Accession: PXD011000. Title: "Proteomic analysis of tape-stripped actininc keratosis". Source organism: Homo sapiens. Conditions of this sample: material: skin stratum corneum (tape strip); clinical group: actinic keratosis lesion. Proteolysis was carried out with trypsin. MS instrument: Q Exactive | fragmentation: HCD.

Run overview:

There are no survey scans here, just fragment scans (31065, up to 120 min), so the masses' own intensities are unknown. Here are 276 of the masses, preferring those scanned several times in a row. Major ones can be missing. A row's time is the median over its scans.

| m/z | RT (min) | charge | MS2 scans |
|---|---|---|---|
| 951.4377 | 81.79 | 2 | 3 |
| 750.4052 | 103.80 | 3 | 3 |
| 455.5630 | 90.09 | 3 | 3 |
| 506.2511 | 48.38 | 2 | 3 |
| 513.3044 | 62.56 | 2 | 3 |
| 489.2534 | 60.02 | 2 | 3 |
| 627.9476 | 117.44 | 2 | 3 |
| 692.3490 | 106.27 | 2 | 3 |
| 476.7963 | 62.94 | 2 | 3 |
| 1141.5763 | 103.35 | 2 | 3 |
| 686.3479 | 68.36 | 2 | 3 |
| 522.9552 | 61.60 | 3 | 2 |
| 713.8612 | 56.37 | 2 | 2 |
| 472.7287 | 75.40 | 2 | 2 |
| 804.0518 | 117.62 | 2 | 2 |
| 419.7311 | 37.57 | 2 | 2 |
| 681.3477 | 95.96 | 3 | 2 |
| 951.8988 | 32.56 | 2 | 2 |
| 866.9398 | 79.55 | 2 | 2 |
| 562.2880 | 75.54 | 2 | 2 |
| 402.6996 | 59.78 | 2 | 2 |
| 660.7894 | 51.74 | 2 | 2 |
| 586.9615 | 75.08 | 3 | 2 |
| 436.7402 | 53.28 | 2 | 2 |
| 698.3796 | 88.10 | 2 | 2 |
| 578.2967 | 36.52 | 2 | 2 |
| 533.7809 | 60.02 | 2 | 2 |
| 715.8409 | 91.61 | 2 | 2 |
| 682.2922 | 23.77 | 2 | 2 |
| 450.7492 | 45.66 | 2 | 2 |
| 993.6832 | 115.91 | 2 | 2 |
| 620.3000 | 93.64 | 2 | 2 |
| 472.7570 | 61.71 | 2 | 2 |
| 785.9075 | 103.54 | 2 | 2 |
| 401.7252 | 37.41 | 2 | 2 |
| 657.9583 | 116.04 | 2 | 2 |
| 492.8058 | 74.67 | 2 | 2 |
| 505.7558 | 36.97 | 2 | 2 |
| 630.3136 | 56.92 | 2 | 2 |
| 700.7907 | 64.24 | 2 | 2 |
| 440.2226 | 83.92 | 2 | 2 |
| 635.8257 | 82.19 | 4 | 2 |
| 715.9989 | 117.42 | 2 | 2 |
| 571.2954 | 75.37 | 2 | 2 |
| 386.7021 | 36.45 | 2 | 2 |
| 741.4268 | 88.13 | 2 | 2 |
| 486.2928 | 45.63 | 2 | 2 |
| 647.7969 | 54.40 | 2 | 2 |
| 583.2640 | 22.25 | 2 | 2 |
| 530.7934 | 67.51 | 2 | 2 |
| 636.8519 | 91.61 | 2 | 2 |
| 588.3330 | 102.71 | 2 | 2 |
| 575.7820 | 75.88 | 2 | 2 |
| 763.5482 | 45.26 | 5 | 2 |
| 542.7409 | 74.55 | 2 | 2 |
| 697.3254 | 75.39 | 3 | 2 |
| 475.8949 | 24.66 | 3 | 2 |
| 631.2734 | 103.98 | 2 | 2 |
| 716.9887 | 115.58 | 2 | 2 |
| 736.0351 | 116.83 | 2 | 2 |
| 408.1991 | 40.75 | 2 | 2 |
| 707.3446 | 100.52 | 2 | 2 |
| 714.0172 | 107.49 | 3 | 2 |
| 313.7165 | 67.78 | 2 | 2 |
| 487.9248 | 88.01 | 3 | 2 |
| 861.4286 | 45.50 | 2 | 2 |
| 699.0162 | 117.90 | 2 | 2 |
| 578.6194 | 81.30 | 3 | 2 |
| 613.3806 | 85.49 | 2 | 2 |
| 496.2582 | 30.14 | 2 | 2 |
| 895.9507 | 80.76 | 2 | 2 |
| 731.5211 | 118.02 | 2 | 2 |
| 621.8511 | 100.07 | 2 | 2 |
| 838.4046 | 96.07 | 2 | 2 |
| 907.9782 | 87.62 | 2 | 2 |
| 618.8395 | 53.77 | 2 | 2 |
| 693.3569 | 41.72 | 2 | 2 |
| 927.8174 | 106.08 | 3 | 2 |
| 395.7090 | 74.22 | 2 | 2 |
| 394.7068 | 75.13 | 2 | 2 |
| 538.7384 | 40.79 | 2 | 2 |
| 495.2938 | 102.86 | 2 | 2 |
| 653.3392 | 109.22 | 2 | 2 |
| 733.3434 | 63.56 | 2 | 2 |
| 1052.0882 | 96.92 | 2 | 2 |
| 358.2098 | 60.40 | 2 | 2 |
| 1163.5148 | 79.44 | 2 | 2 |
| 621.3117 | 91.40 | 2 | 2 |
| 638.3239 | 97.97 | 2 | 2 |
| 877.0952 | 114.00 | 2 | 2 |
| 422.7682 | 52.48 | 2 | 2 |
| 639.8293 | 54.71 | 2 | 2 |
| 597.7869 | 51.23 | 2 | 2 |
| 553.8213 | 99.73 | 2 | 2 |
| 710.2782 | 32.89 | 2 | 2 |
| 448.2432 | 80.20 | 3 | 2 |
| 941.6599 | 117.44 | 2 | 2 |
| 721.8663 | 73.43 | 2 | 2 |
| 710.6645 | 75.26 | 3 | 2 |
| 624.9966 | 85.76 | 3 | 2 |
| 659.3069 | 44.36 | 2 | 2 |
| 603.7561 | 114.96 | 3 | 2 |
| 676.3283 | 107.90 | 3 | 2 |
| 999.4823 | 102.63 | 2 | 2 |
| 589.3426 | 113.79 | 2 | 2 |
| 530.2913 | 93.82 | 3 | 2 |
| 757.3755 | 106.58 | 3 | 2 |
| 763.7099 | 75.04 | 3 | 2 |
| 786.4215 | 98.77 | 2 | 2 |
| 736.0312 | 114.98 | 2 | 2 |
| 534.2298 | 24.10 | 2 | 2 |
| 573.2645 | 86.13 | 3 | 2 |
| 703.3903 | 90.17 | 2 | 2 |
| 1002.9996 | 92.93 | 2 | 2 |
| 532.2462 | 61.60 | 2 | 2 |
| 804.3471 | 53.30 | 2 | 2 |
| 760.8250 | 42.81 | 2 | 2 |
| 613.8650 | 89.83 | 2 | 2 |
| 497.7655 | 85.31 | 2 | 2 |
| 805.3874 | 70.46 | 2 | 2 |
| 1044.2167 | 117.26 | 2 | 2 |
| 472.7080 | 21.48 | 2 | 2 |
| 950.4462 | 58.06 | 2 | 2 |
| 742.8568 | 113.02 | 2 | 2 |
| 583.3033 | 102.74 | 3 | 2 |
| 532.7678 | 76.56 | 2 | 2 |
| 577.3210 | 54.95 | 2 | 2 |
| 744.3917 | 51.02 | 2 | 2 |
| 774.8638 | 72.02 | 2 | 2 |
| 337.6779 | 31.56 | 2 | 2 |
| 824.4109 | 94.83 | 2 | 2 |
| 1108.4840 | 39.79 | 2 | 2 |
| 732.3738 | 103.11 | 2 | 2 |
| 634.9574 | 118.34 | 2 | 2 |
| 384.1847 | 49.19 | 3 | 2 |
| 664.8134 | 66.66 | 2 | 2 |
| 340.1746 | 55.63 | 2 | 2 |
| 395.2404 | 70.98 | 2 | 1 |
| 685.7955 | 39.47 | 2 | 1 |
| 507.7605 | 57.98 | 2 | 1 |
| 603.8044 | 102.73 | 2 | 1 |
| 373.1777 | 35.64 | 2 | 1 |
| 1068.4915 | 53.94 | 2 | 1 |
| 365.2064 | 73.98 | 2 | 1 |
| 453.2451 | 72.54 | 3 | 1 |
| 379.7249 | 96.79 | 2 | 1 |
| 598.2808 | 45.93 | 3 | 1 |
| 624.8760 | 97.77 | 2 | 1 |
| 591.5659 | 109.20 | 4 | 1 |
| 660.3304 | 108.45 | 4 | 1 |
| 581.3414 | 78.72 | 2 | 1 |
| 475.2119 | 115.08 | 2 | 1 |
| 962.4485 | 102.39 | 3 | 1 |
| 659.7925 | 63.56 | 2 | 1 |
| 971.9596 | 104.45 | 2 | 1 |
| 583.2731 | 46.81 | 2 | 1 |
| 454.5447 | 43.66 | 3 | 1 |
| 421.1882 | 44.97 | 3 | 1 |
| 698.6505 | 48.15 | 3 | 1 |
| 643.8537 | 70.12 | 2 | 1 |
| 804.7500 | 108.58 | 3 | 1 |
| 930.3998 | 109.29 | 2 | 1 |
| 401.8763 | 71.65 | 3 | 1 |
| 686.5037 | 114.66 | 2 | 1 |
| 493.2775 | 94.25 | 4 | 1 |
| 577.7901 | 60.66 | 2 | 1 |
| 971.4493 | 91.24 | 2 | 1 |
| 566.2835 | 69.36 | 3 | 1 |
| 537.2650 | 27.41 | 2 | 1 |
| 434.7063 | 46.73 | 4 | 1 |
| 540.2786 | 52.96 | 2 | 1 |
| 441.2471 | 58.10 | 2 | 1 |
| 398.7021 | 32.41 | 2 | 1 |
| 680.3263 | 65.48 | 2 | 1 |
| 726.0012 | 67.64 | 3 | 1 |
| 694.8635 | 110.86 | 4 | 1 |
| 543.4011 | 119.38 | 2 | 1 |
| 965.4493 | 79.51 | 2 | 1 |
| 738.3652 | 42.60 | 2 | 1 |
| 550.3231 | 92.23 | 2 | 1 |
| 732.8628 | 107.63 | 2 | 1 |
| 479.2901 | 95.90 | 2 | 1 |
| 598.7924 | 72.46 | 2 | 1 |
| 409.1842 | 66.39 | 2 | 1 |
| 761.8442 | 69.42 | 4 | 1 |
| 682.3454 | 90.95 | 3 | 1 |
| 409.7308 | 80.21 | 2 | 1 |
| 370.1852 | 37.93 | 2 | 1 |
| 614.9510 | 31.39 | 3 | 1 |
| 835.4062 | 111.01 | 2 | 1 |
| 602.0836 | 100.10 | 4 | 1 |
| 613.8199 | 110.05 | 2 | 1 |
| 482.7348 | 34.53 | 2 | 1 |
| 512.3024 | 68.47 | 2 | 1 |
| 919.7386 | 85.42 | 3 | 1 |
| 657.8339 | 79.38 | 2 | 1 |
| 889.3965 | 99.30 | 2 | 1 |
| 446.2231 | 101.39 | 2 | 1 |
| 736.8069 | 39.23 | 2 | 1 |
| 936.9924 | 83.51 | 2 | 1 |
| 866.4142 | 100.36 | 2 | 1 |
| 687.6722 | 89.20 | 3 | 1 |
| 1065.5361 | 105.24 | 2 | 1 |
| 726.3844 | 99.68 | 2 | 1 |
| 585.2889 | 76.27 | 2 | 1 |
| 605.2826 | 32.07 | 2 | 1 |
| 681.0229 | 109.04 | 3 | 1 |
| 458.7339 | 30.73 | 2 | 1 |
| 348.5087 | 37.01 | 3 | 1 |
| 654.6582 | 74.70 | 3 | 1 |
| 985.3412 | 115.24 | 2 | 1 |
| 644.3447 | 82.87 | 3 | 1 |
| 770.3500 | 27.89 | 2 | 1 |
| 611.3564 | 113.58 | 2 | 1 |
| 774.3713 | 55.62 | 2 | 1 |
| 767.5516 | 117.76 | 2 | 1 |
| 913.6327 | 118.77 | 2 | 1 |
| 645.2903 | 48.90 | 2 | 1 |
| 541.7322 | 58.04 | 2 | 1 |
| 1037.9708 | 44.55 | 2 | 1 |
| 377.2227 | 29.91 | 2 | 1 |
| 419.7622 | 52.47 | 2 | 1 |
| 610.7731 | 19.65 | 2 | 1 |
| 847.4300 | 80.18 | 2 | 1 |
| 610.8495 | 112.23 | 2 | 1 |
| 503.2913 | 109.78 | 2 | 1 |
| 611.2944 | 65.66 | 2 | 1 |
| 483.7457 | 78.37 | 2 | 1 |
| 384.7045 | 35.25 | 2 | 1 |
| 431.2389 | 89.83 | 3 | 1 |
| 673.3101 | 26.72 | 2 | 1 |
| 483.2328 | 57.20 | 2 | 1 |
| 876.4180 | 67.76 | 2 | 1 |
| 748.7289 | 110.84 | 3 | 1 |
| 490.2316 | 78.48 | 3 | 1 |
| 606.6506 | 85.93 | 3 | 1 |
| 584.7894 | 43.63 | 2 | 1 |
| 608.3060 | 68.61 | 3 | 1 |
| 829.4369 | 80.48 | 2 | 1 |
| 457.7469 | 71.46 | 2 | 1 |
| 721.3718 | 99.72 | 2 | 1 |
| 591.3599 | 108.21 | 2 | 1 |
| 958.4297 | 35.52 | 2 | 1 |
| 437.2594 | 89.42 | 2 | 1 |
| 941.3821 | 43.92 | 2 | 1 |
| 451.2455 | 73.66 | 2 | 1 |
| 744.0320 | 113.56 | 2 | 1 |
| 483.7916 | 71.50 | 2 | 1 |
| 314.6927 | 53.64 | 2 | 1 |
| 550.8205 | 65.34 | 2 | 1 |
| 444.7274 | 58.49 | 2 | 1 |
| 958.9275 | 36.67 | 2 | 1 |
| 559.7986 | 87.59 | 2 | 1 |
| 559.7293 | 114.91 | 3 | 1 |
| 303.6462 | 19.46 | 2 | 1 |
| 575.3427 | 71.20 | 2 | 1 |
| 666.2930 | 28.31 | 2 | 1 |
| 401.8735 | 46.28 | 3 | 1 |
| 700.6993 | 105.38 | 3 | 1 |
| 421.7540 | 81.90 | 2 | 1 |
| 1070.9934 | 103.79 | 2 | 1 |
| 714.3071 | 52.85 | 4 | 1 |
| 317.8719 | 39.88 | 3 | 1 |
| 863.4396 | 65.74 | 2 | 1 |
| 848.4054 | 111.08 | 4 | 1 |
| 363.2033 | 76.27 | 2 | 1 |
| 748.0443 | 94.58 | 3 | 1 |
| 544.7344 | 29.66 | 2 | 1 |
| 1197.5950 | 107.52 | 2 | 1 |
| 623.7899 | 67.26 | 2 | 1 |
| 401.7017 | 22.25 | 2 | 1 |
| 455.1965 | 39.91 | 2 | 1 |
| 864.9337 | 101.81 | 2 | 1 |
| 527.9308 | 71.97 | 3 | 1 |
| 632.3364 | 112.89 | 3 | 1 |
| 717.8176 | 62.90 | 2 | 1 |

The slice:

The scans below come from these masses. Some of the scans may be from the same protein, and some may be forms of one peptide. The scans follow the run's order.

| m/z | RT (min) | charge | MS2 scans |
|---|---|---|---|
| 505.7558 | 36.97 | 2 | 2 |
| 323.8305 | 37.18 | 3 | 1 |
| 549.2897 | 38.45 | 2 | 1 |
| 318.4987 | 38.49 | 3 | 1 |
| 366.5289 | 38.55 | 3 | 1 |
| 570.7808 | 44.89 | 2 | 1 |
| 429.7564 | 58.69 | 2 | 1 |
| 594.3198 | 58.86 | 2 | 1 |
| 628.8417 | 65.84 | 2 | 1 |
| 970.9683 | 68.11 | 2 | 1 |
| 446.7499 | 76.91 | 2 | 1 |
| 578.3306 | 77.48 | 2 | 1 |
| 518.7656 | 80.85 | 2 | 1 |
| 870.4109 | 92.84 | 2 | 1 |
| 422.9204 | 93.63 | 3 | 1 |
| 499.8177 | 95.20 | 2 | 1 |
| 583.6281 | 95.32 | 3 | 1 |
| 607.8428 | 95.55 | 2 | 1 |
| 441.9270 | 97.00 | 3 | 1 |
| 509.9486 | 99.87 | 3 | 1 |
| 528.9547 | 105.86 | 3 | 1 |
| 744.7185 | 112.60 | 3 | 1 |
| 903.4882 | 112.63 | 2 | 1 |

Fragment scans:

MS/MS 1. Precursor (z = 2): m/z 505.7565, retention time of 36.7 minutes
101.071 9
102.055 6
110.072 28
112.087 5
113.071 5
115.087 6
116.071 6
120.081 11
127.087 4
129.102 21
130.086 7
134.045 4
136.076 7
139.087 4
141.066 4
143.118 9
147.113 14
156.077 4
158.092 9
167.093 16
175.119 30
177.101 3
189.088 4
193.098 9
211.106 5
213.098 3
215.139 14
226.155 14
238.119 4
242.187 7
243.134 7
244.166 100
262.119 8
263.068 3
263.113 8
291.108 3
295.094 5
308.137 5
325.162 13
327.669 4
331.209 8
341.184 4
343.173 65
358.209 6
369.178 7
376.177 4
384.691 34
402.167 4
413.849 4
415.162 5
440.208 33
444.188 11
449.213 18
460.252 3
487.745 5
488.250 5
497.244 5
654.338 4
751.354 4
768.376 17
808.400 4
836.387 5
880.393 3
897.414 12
Identified fragments:
  175.119 y1
  331.209 y3
  460.252 y4
  654.338 y5
  327.669 y5(2+)
  768.376 y6
  384.691 y6(2+)
  897.414 y7
  449.213 y7(2+)
  243.134 b2
  836.387 b7
  158.092 y1-NH3
  751.354 y6-NH3
  376.177 y6-NH3(2+)
  880.393 y7-NH3
  440.208 y7-H2O(2+)
  215.139 a2
  808.400 a7
  497.244 p-NH3(2+)
  102.055 Imm-E
  110.072 Imm-H
  112.087 Imm-R-NH3
Possible peptides:
1. IENH(cam)EGVR, 0.90

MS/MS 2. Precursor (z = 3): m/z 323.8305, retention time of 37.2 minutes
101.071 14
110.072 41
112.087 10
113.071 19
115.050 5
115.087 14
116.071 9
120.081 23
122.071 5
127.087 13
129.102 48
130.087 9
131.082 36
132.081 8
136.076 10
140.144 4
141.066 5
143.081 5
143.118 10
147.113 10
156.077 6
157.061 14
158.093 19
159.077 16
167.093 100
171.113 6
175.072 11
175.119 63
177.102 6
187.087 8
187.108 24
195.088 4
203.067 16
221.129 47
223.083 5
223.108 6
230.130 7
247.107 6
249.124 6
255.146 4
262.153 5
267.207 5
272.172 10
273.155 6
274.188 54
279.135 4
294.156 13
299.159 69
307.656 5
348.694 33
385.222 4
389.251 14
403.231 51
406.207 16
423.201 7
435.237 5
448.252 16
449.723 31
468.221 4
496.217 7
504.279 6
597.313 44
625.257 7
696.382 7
Identified fragments:
  175.119 y1
  274.188 y2
  403.231 y3
  597.313 y4
  299.159 y4(2+)
  696.382 y5
  348.694 y5(2+)
  406.207 y6(2+)
  449.723 y7(2+)
  159.077 b2
  158.093 y1-NH3
  385.222 y3-H2O
  141.066 b2-H2O
  131.082 a2
  175.072 int SD-CO
  203.067 int SD
  294.156 int VH(cam)
  423.201 int VH(cam)E
  496.217 int SDVH(cam)
  110.072 Imm-H
  112.087 Imm-R-NH3
Possible peptides:
1. ASDVH(cam)EVR, 0.90

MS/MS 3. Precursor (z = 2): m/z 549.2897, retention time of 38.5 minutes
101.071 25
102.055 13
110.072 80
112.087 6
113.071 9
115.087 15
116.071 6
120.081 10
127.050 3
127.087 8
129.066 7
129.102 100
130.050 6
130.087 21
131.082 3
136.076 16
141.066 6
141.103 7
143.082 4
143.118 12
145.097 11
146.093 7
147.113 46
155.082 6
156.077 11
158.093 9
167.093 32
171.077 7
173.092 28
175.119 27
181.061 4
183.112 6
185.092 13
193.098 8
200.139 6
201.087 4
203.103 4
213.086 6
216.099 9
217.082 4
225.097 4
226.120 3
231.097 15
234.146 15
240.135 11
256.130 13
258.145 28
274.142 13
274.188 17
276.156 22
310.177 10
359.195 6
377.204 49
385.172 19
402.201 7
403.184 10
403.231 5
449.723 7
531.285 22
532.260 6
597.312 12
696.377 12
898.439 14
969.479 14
Against scan 2, the neutral mass is about 128.10 Da heavier. Shared peaks include scan 2's y1, y2, y3, y4, y5 and y7(2+).
Identified fragments:
  175.119 y1
  274.188 y2
  403.231 y3
  597.312 y4
  696.377 y5
  898.439 y7
  449.723 y7(2+)
  969.479 y8
  200.139 b2
  402.201 b4
  158.093 y1-NH3
  183.112 b2-NH3
  385.172 b4-NH3
  102.055 Imm-E
  110.072 Imm-H
  112.087 Imm-R-NH3
Possible peptides:
1. KASDVH(cam)EVR, 0.75
2. other, 0.25

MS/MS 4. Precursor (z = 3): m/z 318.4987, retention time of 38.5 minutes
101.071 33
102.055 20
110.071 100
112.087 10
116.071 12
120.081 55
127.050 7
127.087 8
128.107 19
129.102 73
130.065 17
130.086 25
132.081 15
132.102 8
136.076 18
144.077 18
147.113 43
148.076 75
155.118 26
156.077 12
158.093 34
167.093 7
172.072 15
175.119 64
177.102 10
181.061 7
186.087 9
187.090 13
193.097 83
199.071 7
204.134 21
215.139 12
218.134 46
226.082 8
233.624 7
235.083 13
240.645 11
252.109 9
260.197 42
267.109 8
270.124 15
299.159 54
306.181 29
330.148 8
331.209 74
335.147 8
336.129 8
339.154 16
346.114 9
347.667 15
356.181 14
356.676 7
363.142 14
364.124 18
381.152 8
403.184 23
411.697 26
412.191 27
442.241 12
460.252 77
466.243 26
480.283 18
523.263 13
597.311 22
Against scan 1, this peptide measures about 57.02 Da lighter. The peaks in common include scan 1's y1, y3 and y4. Moved by the same mass, divided by the ion's charge: scan 1's y5 to 597.311, y5(2+) to 299.159, y6(2+) to 356.181.
Identified fragments:
  175.119 y1
  331.209 y3
  460.252 y4
  597.311 y5
  299.159 y5(2+)
  356.181 y6(2+)
  158.093 y1-NH3
  442.241 y4-H2O
  347.667 y6-NH3(2+)
  411.697 y7-H2O(2+)
  412.191 y7-NH3(2+)
  215.139 a2
  363.142 int ENH-H2O
  381.152 int ENH
  102.055 Imm-E
  110.071 Imm-H
  112.087 Imm-R-NH3
Possible peptides:
1. IENHEGVR, 0.99

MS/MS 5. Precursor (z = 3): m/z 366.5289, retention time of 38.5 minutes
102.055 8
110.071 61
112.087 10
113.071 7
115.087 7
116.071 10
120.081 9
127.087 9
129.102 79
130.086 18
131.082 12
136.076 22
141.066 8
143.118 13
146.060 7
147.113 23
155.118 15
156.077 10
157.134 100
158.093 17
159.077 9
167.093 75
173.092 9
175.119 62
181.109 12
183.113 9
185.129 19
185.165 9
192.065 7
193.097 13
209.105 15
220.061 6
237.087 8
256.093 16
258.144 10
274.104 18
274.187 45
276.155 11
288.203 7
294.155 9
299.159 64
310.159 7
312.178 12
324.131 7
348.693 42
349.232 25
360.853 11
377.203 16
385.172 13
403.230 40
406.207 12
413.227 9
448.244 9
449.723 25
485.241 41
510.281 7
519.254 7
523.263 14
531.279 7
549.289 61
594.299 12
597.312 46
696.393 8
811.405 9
Against scan 2, the neutral mass is about 128.10 Da heavier. Shared peaks include that scan's y1, y2, y3, y4, y4(2+), y5(2+), y6(2+) and y7(2+).
Identified fragments:
  175.119 y1
  274.187 y2
  403.230 y3
  597.312 y4
  299.159 y4(2+)
  348.693 y5(2+)
  811.405 y6
  406.207 y6(2+)
  449.723 y7(2+)
  485.241 y8(2+)
  158.093 y1-NH3
  183.113 b2-NH3
  385.172 b4-NH3
  360.853 p-NH3(3+)
  549.289 p(2+)
  256.093 int ASD-H2O
  274.104 int ASD
  102.055 Imm-E
  110.071 Imm-H
  112.087 Imm-R-NH3
Possible peptides:
1. KASDVH(cam)EVR, 0.90

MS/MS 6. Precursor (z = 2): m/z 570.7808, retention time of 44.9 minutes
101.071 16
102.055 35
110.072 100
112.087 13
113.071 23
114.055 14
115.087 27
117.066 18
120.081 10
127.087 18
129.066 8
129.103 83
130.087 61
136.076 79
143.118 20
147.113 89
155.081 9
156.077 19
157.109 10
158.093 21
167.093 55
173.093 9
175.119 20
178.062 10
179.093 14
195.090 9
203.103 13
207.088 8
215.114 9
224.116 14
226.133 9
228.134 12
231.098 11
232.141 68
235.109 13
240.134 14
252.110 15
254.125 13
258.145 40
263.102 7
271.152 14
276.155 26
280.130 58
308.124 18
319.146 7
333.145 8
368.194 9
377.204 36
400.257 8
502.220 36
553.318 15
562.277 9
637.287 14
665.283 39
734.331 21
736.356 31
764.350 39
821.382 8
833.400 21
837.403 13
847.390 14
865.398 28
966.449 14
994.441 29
Identified fragments:
  147.113 y1
  276.155 y2
  377.204 y3
  502.220 b3
  665.283 b4
  333.145 b4(2+)
  764.350 b5
  865.398 b6
  994.441 b7
  129.103 y1-H2O
  130.087 y1-NH3
  258.145 y2-H2O
  847.390 b6-H2O
  637.287 a4
  736.356 a5
  837.403 a6
  966.449 a7
  101.071 Imm-Q
  102.055 Imm-E
  112.087 Imm-R-NH3
  136.076 Imm-Y
Possible peptides:
1. (cam)-RC(cam)QYVTEK, 0.50
2. other, 0.50

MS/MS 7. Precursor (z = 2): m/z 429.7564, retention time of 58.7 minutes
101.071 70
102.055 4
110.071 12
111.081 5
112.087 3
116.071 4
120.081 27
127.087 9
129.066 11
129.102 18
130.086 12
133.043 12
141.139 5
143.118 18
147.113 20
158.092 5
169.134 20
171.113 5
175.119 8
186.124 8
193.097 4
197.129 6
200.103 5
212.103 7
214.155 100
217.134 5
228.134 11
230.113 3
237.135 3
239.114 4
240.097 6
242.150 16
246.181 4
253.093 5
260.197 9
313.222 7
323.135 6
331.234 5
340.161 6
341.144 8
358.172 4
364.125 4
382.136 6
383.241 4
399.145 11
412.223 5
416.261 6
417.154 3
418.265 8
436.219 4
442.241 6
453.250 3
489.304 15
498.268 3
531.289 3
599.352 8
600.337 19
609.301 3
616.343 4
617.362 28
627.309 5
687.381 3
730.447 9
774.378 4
Identified fragments:
  147.113 y1
  260.197 y2
  331.234 y3
  418.265 y4
  489.304 y5
  617.362 y6
  730.447 y7
  129.066 b1
  242.150 b2
  129.102 y1-H2O
  130.086 y1-NH3
  313.222 y3-H2O
  599.352 y6-H2O
  600.337 y6-NH3
  101.071 a1
  214.155 a2
  200.103 int QA
  212.103 int ASA-H2O
  230.113 int ASA
  358.172 int QASA
Possible peptides:
1. (cam)-ALQASALK, 0.85
2. other, 0.15

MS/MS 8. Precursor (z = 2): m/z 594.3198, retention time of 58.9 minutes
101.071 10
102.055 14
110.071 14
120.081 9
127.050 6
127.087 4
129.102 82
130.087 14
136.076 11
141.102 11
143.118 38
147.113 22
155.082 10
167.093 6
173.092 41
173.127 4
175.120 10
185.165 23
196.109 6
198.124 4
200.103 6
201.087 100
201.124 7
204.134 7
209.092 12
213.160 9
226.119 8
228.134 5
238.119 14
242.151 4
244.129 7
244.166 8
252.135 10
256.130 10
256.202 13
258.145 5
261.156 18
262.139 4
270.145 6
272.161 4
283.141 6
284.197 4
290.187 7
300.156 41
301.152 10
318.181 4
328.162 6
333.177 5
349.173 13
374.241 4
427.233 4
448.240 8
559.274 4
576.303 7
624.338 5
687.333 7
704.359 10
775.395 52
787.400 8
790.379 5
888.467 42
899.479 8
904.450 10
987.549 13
Identified fragments:
  147.113 y1
  262.139 y2
  349.173 y3
  448.240 y4
  576.303 y5
  704.359 y6
  775.395 y7
  987.549 y9
  201.087 b2
  300.156 b3
  129.102 y1-H2O
  130.087 y1-NH3
  244.129 y2-H2O
  559.274 y5-NH3
  687.333 y6-NH3
  173.092 a2
  272.161 a3
  185.165 int VI-CO
  200.103 int AQ
  213.160 int VI
  228.134 int QV
  284.197 int VIA
  328.162 int AQQ
  427.233 int AQQV
  101.071 Imm-Q
  102.055 Imm-E
Possible peptides:
1. AEVIAQQVSDK, 0.99

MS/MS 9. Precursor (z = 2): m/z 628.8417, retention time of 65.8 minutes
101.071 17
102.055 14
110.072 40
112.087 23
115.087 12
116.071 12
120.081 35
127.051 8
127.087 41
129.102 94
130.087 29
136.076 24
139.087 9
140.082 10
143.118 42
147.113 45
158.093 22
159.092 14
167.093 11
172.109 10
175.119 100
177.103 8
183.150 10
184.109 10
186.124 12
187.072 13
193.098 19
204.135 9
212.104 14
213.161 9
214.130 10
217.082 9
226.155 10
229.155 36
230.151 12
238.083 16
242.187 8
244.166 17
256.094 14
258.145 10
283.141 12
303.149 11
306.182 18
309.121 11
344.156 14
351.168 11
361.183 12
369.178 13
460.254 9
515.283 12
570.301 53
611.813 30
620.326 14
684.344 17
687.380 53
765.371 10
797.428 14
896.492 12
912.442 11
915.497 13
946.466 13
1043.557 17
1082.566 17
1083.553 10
Identified fragments:
  175.119 y1
  361.183 y3
  460.254 y4
  687.380 y6
  915.497 y8
  1043.557 y9
  214.130 b1
  570.301 b4
  684.344 b5
  797.428 b6
  896.492 b7
  1082.566 b9
  158.093 y1-NH3
  344.156 y3-NH3
  620.326 p-NH3(2+)
  101.071 Imm-Q
  102.055 Imm-E
  112.087 Imm-R-NH3
Possible peptides:
1. (cam)-RQLDNIVGER, 0.80
2. other, 0.20

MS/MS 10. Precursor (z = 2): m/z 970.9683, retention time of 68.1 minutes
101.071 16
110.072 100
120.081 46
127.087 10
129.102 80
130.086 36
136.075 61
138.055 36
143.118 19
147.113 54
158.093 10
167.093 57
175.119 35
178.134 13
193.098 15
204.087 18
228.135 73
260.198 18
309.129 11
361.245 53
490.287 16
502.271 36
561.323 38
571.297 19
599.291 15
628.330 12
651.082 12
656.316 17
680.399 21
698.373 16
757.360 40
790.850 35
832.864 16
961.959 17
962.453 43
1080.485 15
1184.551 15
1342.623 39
Identified fragments:
  147.113 y1
  260.198 y2
  361.245 y3
  490.287 y4
  561.323 y5
  698.373 y6
  1184.551 y9
  1342.623 y11
  228.135 b2
  599.291 b5
  656.316 b6
  757.360 b7
  1080.485 b9
  790.850 b13(2+)
  129.102 y1-H2O
  130.086 y1-NH3
  832.864 b14-NH3(2+)
  571.297 a5
  961.959 p-H2O(2+)
  962.453 p-NH3(2+)
  110.072 Imm-H
  120.081 Imm-F
  136.075 Imm-Y
Possible peptides:
1. LNFSHGTH(cam)EYHAETIK, 0.60
2. LNFSHGTHE(cam)YHAETIK, 0.10
3. other, 0.30

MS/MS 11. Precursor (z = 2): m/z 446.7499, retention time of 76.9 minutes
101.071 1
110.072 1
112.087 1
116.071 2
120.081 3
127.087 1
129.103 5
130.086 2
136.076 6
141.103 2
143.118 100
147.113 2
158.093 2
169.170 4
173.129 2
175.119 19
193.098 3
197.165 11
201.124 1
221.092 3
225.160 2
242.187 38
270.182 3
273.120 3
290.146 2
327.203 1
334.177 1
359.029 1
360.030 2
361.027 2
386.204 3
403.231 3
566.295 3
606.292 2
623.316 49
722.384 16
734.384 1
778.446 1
Identified fragments:
  175.119 y1
  290.146 y2
  403.231 y3
  566.295 y4
  623.316 y5
  722.384 y6
  270.182 b2
  327.203 b3
  158.093 y1-NH3
  273.120 y2-NH3
  386.204 y3-NH3
  606.292 y5-NH3
  143.118 a1
  242.187 a2
  193.098 int GY-CO
  221.092 int GY
  334.177 int GYL
  112.087 Imm-R-NH3
  136.076 Imm-Y
Possible peptides:
1. (cam)-LVGYLDR, 0.90

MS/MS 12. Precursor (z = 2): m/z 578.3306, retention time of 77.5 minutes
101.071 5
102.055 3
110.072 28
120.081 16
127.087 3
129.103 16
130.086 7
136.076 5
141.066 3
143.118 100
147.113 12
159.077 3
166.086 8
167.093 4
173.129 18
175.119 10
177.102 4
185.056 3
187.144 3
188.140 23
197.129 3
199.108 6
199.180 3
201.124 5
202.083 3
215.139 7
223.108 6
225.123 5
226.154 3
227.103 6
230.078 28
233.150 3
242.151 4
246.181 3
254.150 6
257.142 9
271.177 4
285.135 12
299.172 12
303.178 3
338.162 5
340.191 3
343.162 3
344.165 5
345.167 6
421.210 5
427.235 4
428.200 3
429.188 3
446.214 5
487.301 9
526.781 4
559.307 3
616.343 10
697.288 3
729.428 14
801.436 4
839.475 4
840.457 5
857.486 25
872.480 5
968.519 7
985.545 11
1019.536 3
Identified fragments:
  175.119 y1
  303.178 y2
  487.301 y4
  616.343 y5
  729.428 y6
  857.486 y7
  985.545 y8
  299.172 b2
  427.235 b3
  839.475 y7-H2O
  840.457 y7-NH3
  968.519 y8-NH3
  143.118 a1
  271.177 a2
  101.071 Imm-Q
  102.055 Imm-E
Possible peptides:
1. (cam)-IQQLEALQR, 0.85
2. other, 0.15

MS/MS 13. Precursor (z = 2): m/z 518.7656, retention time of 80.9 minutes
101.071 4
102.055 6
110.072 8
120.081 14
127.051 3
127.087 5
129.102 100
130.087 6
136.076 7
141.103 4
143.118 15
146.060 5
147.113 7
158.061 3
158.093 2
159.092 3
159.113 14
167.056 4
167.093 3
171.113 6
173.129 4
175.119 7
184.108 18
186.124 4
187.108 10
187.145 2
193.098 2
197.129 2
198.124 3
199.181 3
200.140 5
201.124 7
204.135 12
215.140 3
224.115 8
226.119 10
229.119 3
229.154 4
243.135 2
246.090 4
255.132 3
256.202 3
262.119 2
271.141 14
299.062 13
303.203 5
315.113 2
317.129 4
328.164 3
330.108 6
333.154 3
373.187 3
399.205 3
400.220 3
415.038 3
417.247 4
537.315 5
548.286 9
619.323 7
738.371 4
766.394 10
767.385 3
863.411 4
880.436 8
Identified fragments:
  147.113 y1
  204.135 y2
  303.203 y3
  417.247 y4
  548.286 y5
  619.323 y6
  766.394 y7
  880.436 y8
  271.141 b2
  130.087 y1-NH3
  186.124 y2-H2O
  187.108 y2-NH3
  400.220 y4-NH3
  863.411 y8-NH3
  129.102 a1
  246.090 int MN
  262.119 int NF
  317.129 int AMN
  333.154 int NFA
  120.081 Imm-F
Possible peptides:
1. (cam)-VNFAMNVGK, 0.90

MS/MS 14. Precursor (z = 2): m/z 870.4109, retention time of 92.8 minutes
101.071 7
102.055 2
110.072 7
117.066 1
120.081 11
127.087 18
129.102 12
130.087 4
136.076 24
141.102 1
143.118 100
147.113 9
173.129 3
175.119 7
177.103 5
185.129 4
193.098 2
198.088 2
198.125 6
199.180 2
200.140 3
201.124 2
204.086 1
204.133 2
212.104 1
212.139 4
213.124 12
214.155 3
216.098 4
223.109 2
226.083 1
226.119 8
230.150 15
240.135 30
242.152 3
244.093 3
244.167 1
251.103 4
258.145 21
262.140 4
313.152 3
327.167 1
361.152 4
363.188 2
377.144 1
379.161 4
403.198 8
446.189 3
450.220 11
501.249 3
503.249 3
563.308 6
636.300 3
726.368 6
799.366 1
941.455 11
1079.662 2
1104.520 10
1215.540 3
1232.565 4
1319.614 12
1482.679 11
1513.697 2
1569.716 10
Identified fragments:
  147.113 y1
  262.140 y2
  363.188 y3
  450.220 y4
  563.308 y5
  726.368 y6
  941.455 y8
  1104.520 y9
  1319.614 y11
  1482.679 y12
  1569.716 y13
  258.145 b2
  636.300 b5
  799.366 b6
  129.102 y1-H2O
  130.087 y1-NH3
  240.135 b2-H2O
  403.198 b3-H2O
  143.118 a1
  230.150 a2
  173.129 int LS-CO
  198.088 int SQ-H2O
  201.124 int LS
  216.098 int SQ
  223.109 int SY-CO
  251.103 int SY
  361.152 int YSQ-H2O
  379.161 int YSQ
  101.071 Imm-Q
  136.076 Imm-Y
Possible peptides:
1. (cam)-ISYSQYSQYLSTDK, 0.85
2. other, 0.15

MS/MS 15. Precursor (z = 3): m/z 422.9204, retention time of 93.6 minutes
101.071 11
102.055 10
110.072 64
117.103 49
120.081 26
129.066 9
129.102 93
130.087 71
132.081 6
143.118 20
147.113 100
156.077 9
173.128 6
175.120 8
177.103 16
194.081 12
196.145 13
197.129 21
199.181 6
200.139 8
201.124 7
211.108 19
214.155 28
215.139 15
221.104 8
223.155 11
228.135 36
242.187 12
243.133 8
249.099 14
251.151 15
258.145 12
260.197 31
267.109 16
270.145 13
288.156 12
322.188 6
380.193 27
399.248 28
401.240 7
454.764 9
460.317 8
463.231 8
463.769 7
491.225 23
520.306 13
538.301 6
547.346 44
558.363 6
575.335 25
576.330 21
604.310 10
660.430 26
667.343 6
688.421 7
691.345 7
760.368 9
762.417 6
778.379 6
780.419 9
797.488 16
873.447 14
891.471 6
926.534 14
Identified fragments:
  147.113 y1
  260.197 y2
  460.317 y4
  547.346 y5
  660.430 y6
  797.488 y7
  399.248 y7(2+)
  926.534 y8
  463.769 y8(2+)
  520.306 y9(2+)
  228.135 b2
  129.102 y1-H2O
  130.087 y1-NH3
  242.187 y2-H2O
  454.764 y8-H2O(2+)
  575.335 y10-H2O(2+)
  211.108 b2-NH3
  200.139 a2
  173.128 int IS-CO
  201.124 int IS
  215.139 int IE-CO
  223.155 int HI-CO
  243.133 int IE
  249.099 int EH-H2O
  251.151 int HI
  267.109 int EH
  270.145 int ISS-H2O
  288.156 int ISS
  380.193 int IEH
  401.240 int ISSL
  101.071 Imm-Q
  102.055 Imm-E
  110.072 Imm-H
Possible peptides:
1. VQIEHISSLIK, 0.99

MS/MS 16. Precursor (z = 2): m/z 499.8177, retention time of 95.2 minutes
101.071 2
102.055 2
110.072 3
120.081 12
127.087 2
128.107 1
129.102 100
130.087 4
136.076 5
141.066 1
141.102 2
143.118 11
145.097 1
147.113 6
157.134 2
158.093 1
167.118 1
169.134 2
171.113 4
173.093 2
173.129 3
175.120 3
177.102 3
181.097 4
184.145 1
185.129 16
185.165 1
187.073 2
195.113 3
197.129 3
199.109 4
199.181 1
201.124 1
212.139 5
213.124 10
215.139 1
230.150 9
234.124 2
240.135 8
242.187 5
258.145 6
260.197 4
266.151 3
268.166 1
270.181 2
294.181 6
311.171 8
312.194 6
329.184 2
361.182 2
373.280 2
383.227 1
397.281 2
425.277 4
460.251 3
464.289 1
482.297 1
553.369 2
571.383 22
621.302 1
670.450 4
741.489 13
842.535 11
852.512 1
Identified fragments:
  147.113 y1
  260.197 y2
  373.280 y3
  571.383 y5
  670.450 y6
  741.489 y7
  842.535 y8
  258.145 b2
  329.184 b3
  852.512 b8
  130.087 y1-NH3
  242.187 y2-H2O
  553.369 y5-H2O
  240.135 b2-H2O
  311.171 b3-H2O
  129.102 a1
  230.150 a2
  143.118 int AV-CO
  145.097 int TA-CO
  169.134 int VP-CO
  171.113 int AV
  173.093 int TA
  181.097 int PT-H2O
  197.129 int VP
  199.109 int PT
  215.139 int TL
  268.166 int AVP
  294.181 int PTL-H2O
  312.194 int PTL
  425.277 int PTLL
Possible peptides:
1. (cam)-VTAVPTLLK, 0.85
2. other, 0.15

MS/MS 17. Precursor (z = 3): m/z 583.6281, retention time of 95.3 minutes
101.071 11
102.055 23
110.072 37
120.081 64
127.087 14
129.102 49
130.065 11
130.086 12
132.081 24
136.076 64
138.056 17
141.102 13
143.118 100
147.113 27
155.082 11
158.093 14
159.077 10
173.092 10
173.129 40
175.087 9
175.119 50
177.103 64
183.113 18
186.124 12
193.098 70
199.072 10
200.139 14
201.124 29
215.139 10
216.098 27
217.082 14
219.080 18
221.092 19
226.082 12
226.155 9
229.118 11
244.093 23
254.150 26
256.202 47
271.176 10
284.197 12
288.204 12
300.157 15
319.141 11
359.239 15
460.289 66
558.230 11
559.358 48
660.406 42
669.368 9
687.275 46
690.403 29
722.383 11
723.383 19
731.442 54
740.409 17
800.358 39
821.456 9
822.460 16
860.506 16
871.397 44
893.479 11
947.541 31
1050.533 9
Identified fragments:
  175.119 y1
  288.204 y2
  359.239 y3
  460.289 y4
  559.358 y5
  660.406 y6
  731.442 y7
  558.230 b4
  687.275 b5
  800.358 b6
  871.397 b7
  158.093 y1-NH3
  271.176 y2-NH3
  177.103 a1
  102.055 Imm-E
  110.072 Imm-H
  120.081 Imm-F
Possible peptides:
1. (cam)-FSHEEIAM(ox)ATVTALR, 0.50
2. FSH(cam)EEIAM(ox)ATVTALR, 0.15
3. other, 0.35

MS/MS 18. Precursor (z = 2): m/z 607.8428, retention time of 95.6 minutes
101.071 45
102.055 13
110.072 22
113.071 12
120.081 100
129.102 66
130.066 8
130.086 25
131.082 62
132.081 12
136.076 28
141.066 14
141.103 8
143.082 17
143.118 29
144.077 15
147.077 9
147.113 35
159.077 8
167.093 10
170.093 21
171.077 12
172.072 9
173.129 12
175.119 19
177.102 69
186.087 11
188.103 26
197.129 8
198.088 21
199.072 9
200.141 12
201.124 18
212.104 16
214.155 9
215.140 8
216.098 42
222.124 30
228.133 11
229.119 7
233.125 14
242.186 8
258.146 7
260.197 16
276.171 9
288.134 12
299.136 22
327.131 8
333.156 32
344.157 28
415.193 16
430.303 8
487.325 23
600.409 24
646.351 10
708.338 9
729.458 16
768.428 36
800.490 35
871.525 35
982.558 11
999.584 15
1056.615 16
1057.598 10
Identified fragments:
  147.113 y1
  260.197 y2
  430.303 y4
  487.325 y5
  600.409 y6
  729.458 y7
  800.490 y8
  871.525 y9
  999.584 y10
  1056.615 y11
  159.077 b1
  216.098 b2
  344.157 b3
  415.193 b4
  129.102 y1-H2O
  130.086 y1-NH3
  242.186 y2-H2O
  982.558 y10-NH3
  198.088 b2-H2O
  327.131 b3-NH3
  131.082 a1
  188.103 a2
  228.133 int LGG
  101.071 Imm-Q
  102.055 Imm-E
Possible peptides:
1. (cam)-TGQAAELGGLLK, 0.80
2. other, 0.20

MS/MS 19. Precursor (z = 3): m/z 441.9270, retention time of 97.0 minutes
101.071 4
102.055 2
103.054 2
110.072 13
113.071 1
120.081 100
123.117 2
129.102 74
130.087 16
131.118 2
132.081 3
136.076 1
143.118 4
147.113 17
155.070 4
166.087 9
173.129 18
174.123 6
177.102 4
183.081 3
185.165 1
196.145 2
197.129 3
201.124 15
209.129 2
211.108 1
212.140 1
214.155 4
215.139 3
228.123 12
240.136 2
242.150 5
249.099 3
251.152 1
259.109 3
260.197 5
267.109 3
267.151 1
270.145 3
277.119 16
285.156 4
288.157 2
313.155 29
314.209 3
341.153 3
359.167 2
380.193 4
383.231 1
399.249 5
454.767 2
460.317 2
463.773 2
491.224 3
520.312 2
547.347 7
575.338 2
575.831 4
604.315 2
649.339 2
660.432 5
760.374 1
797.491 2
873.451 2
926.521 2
Against scan 15, the neutral mass is about 57.02 Da heavier. The peaks in common include scan 15's y2, y4, y5, y6, y7, y7(2+), y8(2+) and y9(2+). Moved by the same mass: scan 15's b2 to 285.156.
Identified fragments:
  147.113 y1
  260.197 y2
  460.317 y4
  547.347 y5
  660.432 y6
  797.491 y7
  399.249 y7(2+)
  463.773 y8(2+)
  520.312 y9(2+)
  285.156 b2
  130.087 y1-NH3
  454.767 y8-H2O(2+)
  575.338 y10-H2O(2+)
  575.831 y10-NH3(2+)
  129.102 a1
  270.145 int ISS-H2O
  288.157 int ISS
  314.209 int SLI
  380.193 int IEH
  101.071 Imm-Q
  102.055 Imm-E
  110.072 Imm-H
Possible peptides:
1. (cam)-VQIEHISSLIK, 0.75
2. other, 0.25

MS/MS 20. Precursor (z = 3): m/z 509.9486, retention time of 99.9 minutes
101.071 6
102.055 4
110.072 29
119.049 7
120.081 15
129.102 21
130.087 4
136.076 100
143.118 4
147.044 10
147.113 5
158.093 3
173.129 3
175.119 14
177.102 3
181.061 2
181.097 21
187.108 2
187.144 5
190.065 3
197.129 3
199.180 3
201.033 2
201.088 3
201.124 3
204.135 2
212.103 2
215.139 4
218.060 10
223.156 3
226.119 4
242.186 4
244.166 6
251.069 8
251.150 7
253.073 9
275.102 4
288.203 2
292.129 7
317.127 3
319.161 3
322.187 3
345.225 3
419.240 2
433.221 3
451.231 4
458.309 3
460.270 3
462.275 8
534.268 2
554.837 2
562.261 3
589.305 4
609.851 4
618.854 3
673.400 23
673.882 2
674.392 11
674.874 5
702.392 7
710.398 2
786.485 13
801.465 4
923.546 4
Identified fragments:
  175.119 y1
  288.203 y2
  673.400 y6
  786.485 y7
  923.546 y8
  462.275 y8(2+)
  618.854 y11(2+)
  292.129 b2
  158.093 y1-NH3
  609.851 y11-H2O(2+)
  673.882 y12-H2O(2+)
  275.102 b2-NH3
  201.088 int EA
  223.156 int LH-CO
  251.150 int LH
  322.187 int ALH
  451.231 int EALH
  101.071 Imm-Q
  102.055 Imm-E
  110.072 Imm-H
  136.076 Imm-Y
Possible peptides:
1. YQEALHLGSQLLR, 0.99

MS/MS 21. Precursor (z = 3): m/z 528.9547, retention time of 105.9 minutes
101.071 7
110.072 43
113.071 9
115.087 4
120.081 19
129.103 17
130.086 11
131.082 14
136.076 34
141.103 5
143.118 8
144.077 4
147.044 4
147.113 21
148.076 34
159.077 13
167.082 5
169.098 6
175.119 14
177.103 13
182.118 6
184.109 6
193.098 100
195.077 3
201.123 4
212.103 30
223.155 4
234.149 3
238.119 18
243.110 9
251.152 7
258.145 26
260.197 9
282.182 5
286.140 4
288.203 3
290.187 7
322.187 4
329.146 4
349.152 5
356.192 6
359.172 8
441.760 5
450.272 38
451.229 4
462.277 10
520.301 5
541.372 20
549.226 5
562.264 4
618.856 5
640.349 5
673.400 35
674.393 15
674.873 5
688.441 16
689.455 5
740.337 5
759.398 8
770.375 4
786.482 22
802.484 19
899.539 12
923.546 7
Relative to scan 20, the neutral mass is about 57.02 Da heavier. Recurring here: that scan's y1, y2, y6, y7, y8, y8(2+) and y11(2+). Moved by the same mass: that scan's b2 to 349.152.
Identified fragments:
  175.119 y1
  288.203 y2
  673.400 y6
  786.482 y7
  923.546 y8
  462.277 y8(2+)
  618.856 y11(2+)
  349.152 b2
  549.226 b4
  193.098 a1
  258.145 int LGS
  322.187 int ALH
  329.146 int QEA
  451.229 int EALH
  101.071 Imm-Q
  110.072 Imm-H
  136.076 Imm-Y
Possible peptides:
1. (cam)-YQEALHLGSQLLR, 0.65
2. other, 0.35

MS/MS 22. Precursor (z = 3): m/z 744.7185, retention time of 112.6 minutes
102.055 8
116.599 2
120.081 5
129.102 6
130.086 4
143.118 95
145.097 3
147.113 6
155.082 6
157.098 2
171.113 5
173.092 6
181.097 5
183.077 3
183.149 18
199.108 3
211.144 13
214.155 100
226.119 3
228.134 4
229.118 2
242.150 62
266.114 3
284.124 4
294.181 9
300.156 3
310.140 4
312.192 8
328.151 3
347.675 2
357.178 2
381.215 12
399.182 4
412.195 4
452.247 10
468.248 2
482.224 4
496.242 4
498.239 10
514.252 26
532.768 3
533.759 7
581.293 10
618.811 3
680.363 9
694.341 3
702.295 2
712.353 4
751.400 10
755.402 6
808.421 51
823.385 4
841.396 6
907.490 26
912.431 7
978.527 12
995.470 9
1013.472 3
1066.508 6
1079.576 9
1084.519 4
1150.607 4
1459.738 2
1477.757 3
Identified fragments:
  147.113 y1
  294.181 y2
  381.215 y3
  452.247 y4
  581.293 y5
  680.363 y6
  751.400 y7
  808.421 y8
  907.490 y9
  978.527 y10
  1079.576 y11
  1150.607 y12
  1477.757 y15
  171.113 b1
  242.150 b2
  755.402 b7
  129.102 y1-H2O
  130.086 y1-NH3
  1459.738 y15-H2O
  143.118 a1
  214.155 a2
  145.097 int AT-CO
  155.082 int AT-H2O
  157.098 int VG
  173.092 int AT
  181.097 int PT-H2O
  183.149 int PI-CO
  199.108 int PT
  211.144 int PI
  228.134 int AVG
  229.118 int VE
  300.156 int AVE
  310.140 int PTE-H2O
  312.192 int PIT
  328.151 int PTE
  357.178 int GAVE
  514.252 int PITSD
  102.055 Imm-E
  120.081 Imm-F
Possible peptides:
1. (cam)-LAPITSDPTEATAVGAVEASFK, 0.90

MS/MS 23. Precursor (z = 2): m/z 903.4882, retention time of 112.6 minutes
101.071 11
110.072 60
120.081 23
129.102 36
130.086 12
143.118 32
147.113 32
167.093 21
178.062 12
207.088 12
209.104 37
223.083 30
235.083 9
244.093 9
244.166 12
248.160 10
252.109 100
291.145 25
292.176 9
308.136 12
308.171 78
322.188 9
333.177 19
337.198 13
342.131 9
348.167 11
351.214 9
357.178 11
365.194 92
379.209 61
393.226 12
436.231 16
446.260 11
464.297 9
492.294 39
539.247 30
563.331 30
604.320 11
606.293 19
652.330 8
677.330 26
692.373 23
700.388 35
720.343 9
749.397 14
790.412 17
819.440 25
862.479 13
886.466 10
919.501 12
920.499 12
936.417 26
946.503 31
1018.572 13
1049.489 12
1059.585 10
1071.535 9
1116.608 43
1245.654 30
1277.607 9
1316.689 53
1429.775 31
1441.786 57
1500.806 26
Identified fragments:
  147.113 y1
  700.388 y6
  886.466 y7
  252.109 b2
  365.194 b3
  436.231 b4
  920.499 b9
  129.102 y1-H2O
  130.086 y1-NH3
  604.320 b6-H2O
  337.198 a3
  342.131 int PED
  379.209 int H(cam)IA
  110.072 Imm-H
Possible peptides:
1. GH(cam)IASVLNAWPEDVIK, 0.25
2. (cam)-GHIASVLNAWPEDVIK, 0.15
3. other, 0.60

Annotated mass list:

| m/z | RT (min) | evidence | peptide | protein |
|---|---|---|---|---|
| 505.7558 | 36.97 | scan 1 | IENH(cam)EGVR | PKM |
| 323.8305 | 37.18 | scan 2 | ASDVH(cam)EVR | PKM |
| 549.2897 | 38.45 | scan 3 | KASDVH(cam)EVR (uncertain) | PKM, if the peptide is right |
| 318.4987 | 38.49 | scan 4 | IENHEGVR | PKM |
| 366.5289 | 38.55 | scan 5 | KASDVH(cam)EVR | PKM |
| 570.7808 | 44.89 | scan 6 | (cam)-RC(cam)QYVTEK (only a guess) | ALDOA (or a close relative), if the peptide is right |
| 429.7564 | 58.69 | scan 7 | (cam)-ALQASALK | ALDOA |
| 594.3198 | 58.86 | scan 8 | AEVIAQQVSDK | ME1 |
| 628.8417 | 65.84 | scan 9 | (cam)-RQLDNIVGER (uncertain) | KRT6B (or a close relative), if the peptide is right |
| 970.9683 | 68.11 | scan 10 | LNFSHGTH(cam)EYHAETIK (uncertain) | PKM, if the peptide is right |
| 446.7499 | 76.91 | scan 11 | (cam)-LVGYLDR | PSAP |
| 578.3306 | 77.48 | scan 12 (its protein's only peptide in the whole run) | (cam)-IQQLEALQR | ALDH3A1 (rests on one peptide) |
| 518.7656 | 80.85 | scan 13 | (cam)-VNFAMNVGK | PKM |
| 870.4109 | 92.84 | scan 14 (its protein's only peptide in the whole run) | (cam)-ISYSQYSQYLSTDK | TGM5 (rests on one peptide) |
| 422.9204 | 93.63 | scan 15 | VQIEHISSLIK | PSMD11 |
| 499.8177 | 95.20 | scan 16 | (cam)-VTAVPTLLK | TXNDC17 |
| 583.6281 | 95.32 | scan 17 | (cam)-FSHEEIAM(ox)ATVTALR (uncertain) | ALDOA, if the peptide is right |
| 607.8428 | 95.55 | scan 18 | (cam)-TGQAAELGGLLK (uncertain) | PSMD11, if the peptide is right |
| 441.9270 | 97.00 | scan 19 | (cam)-VQIEHISSLIK (uncertain) | PSMD11, if the peptide is right |
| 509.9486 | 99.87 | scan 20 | YQEALHLGSQLLR | PSMD11 |
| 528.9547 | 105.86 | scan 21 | (cam)-YQEALHLGSQLLR (uncertain) | PSMD11, if the peptide is right |
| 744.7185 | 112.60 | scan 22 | (cam)-LAPITSDPTEATAVGAVEASFK | PKM |
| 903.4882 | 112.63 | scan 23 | GH(cam)IASVLNAWPEDVIK (only a guess) | ME1, if the peptide is right |

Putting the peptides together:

- Scans 1, 2, 4, 5, 13 and 22: 5 peptides of Pyruvate kinase PKM (PKM, P14618). These scans cover residues 247-255, 271-278, 401-422 and 490-498 of its 531 residues. Scans 3 and 10 may belong here too.
- Scans 15 and 20: 2 peptides of 26S proteasome non-ATPase regulatory subunit 11 (PSMD11, O00231). These scans cover residues 143-155 and 345-355 of its 422 residues. Scans 18, 19 and 21 may belong here too.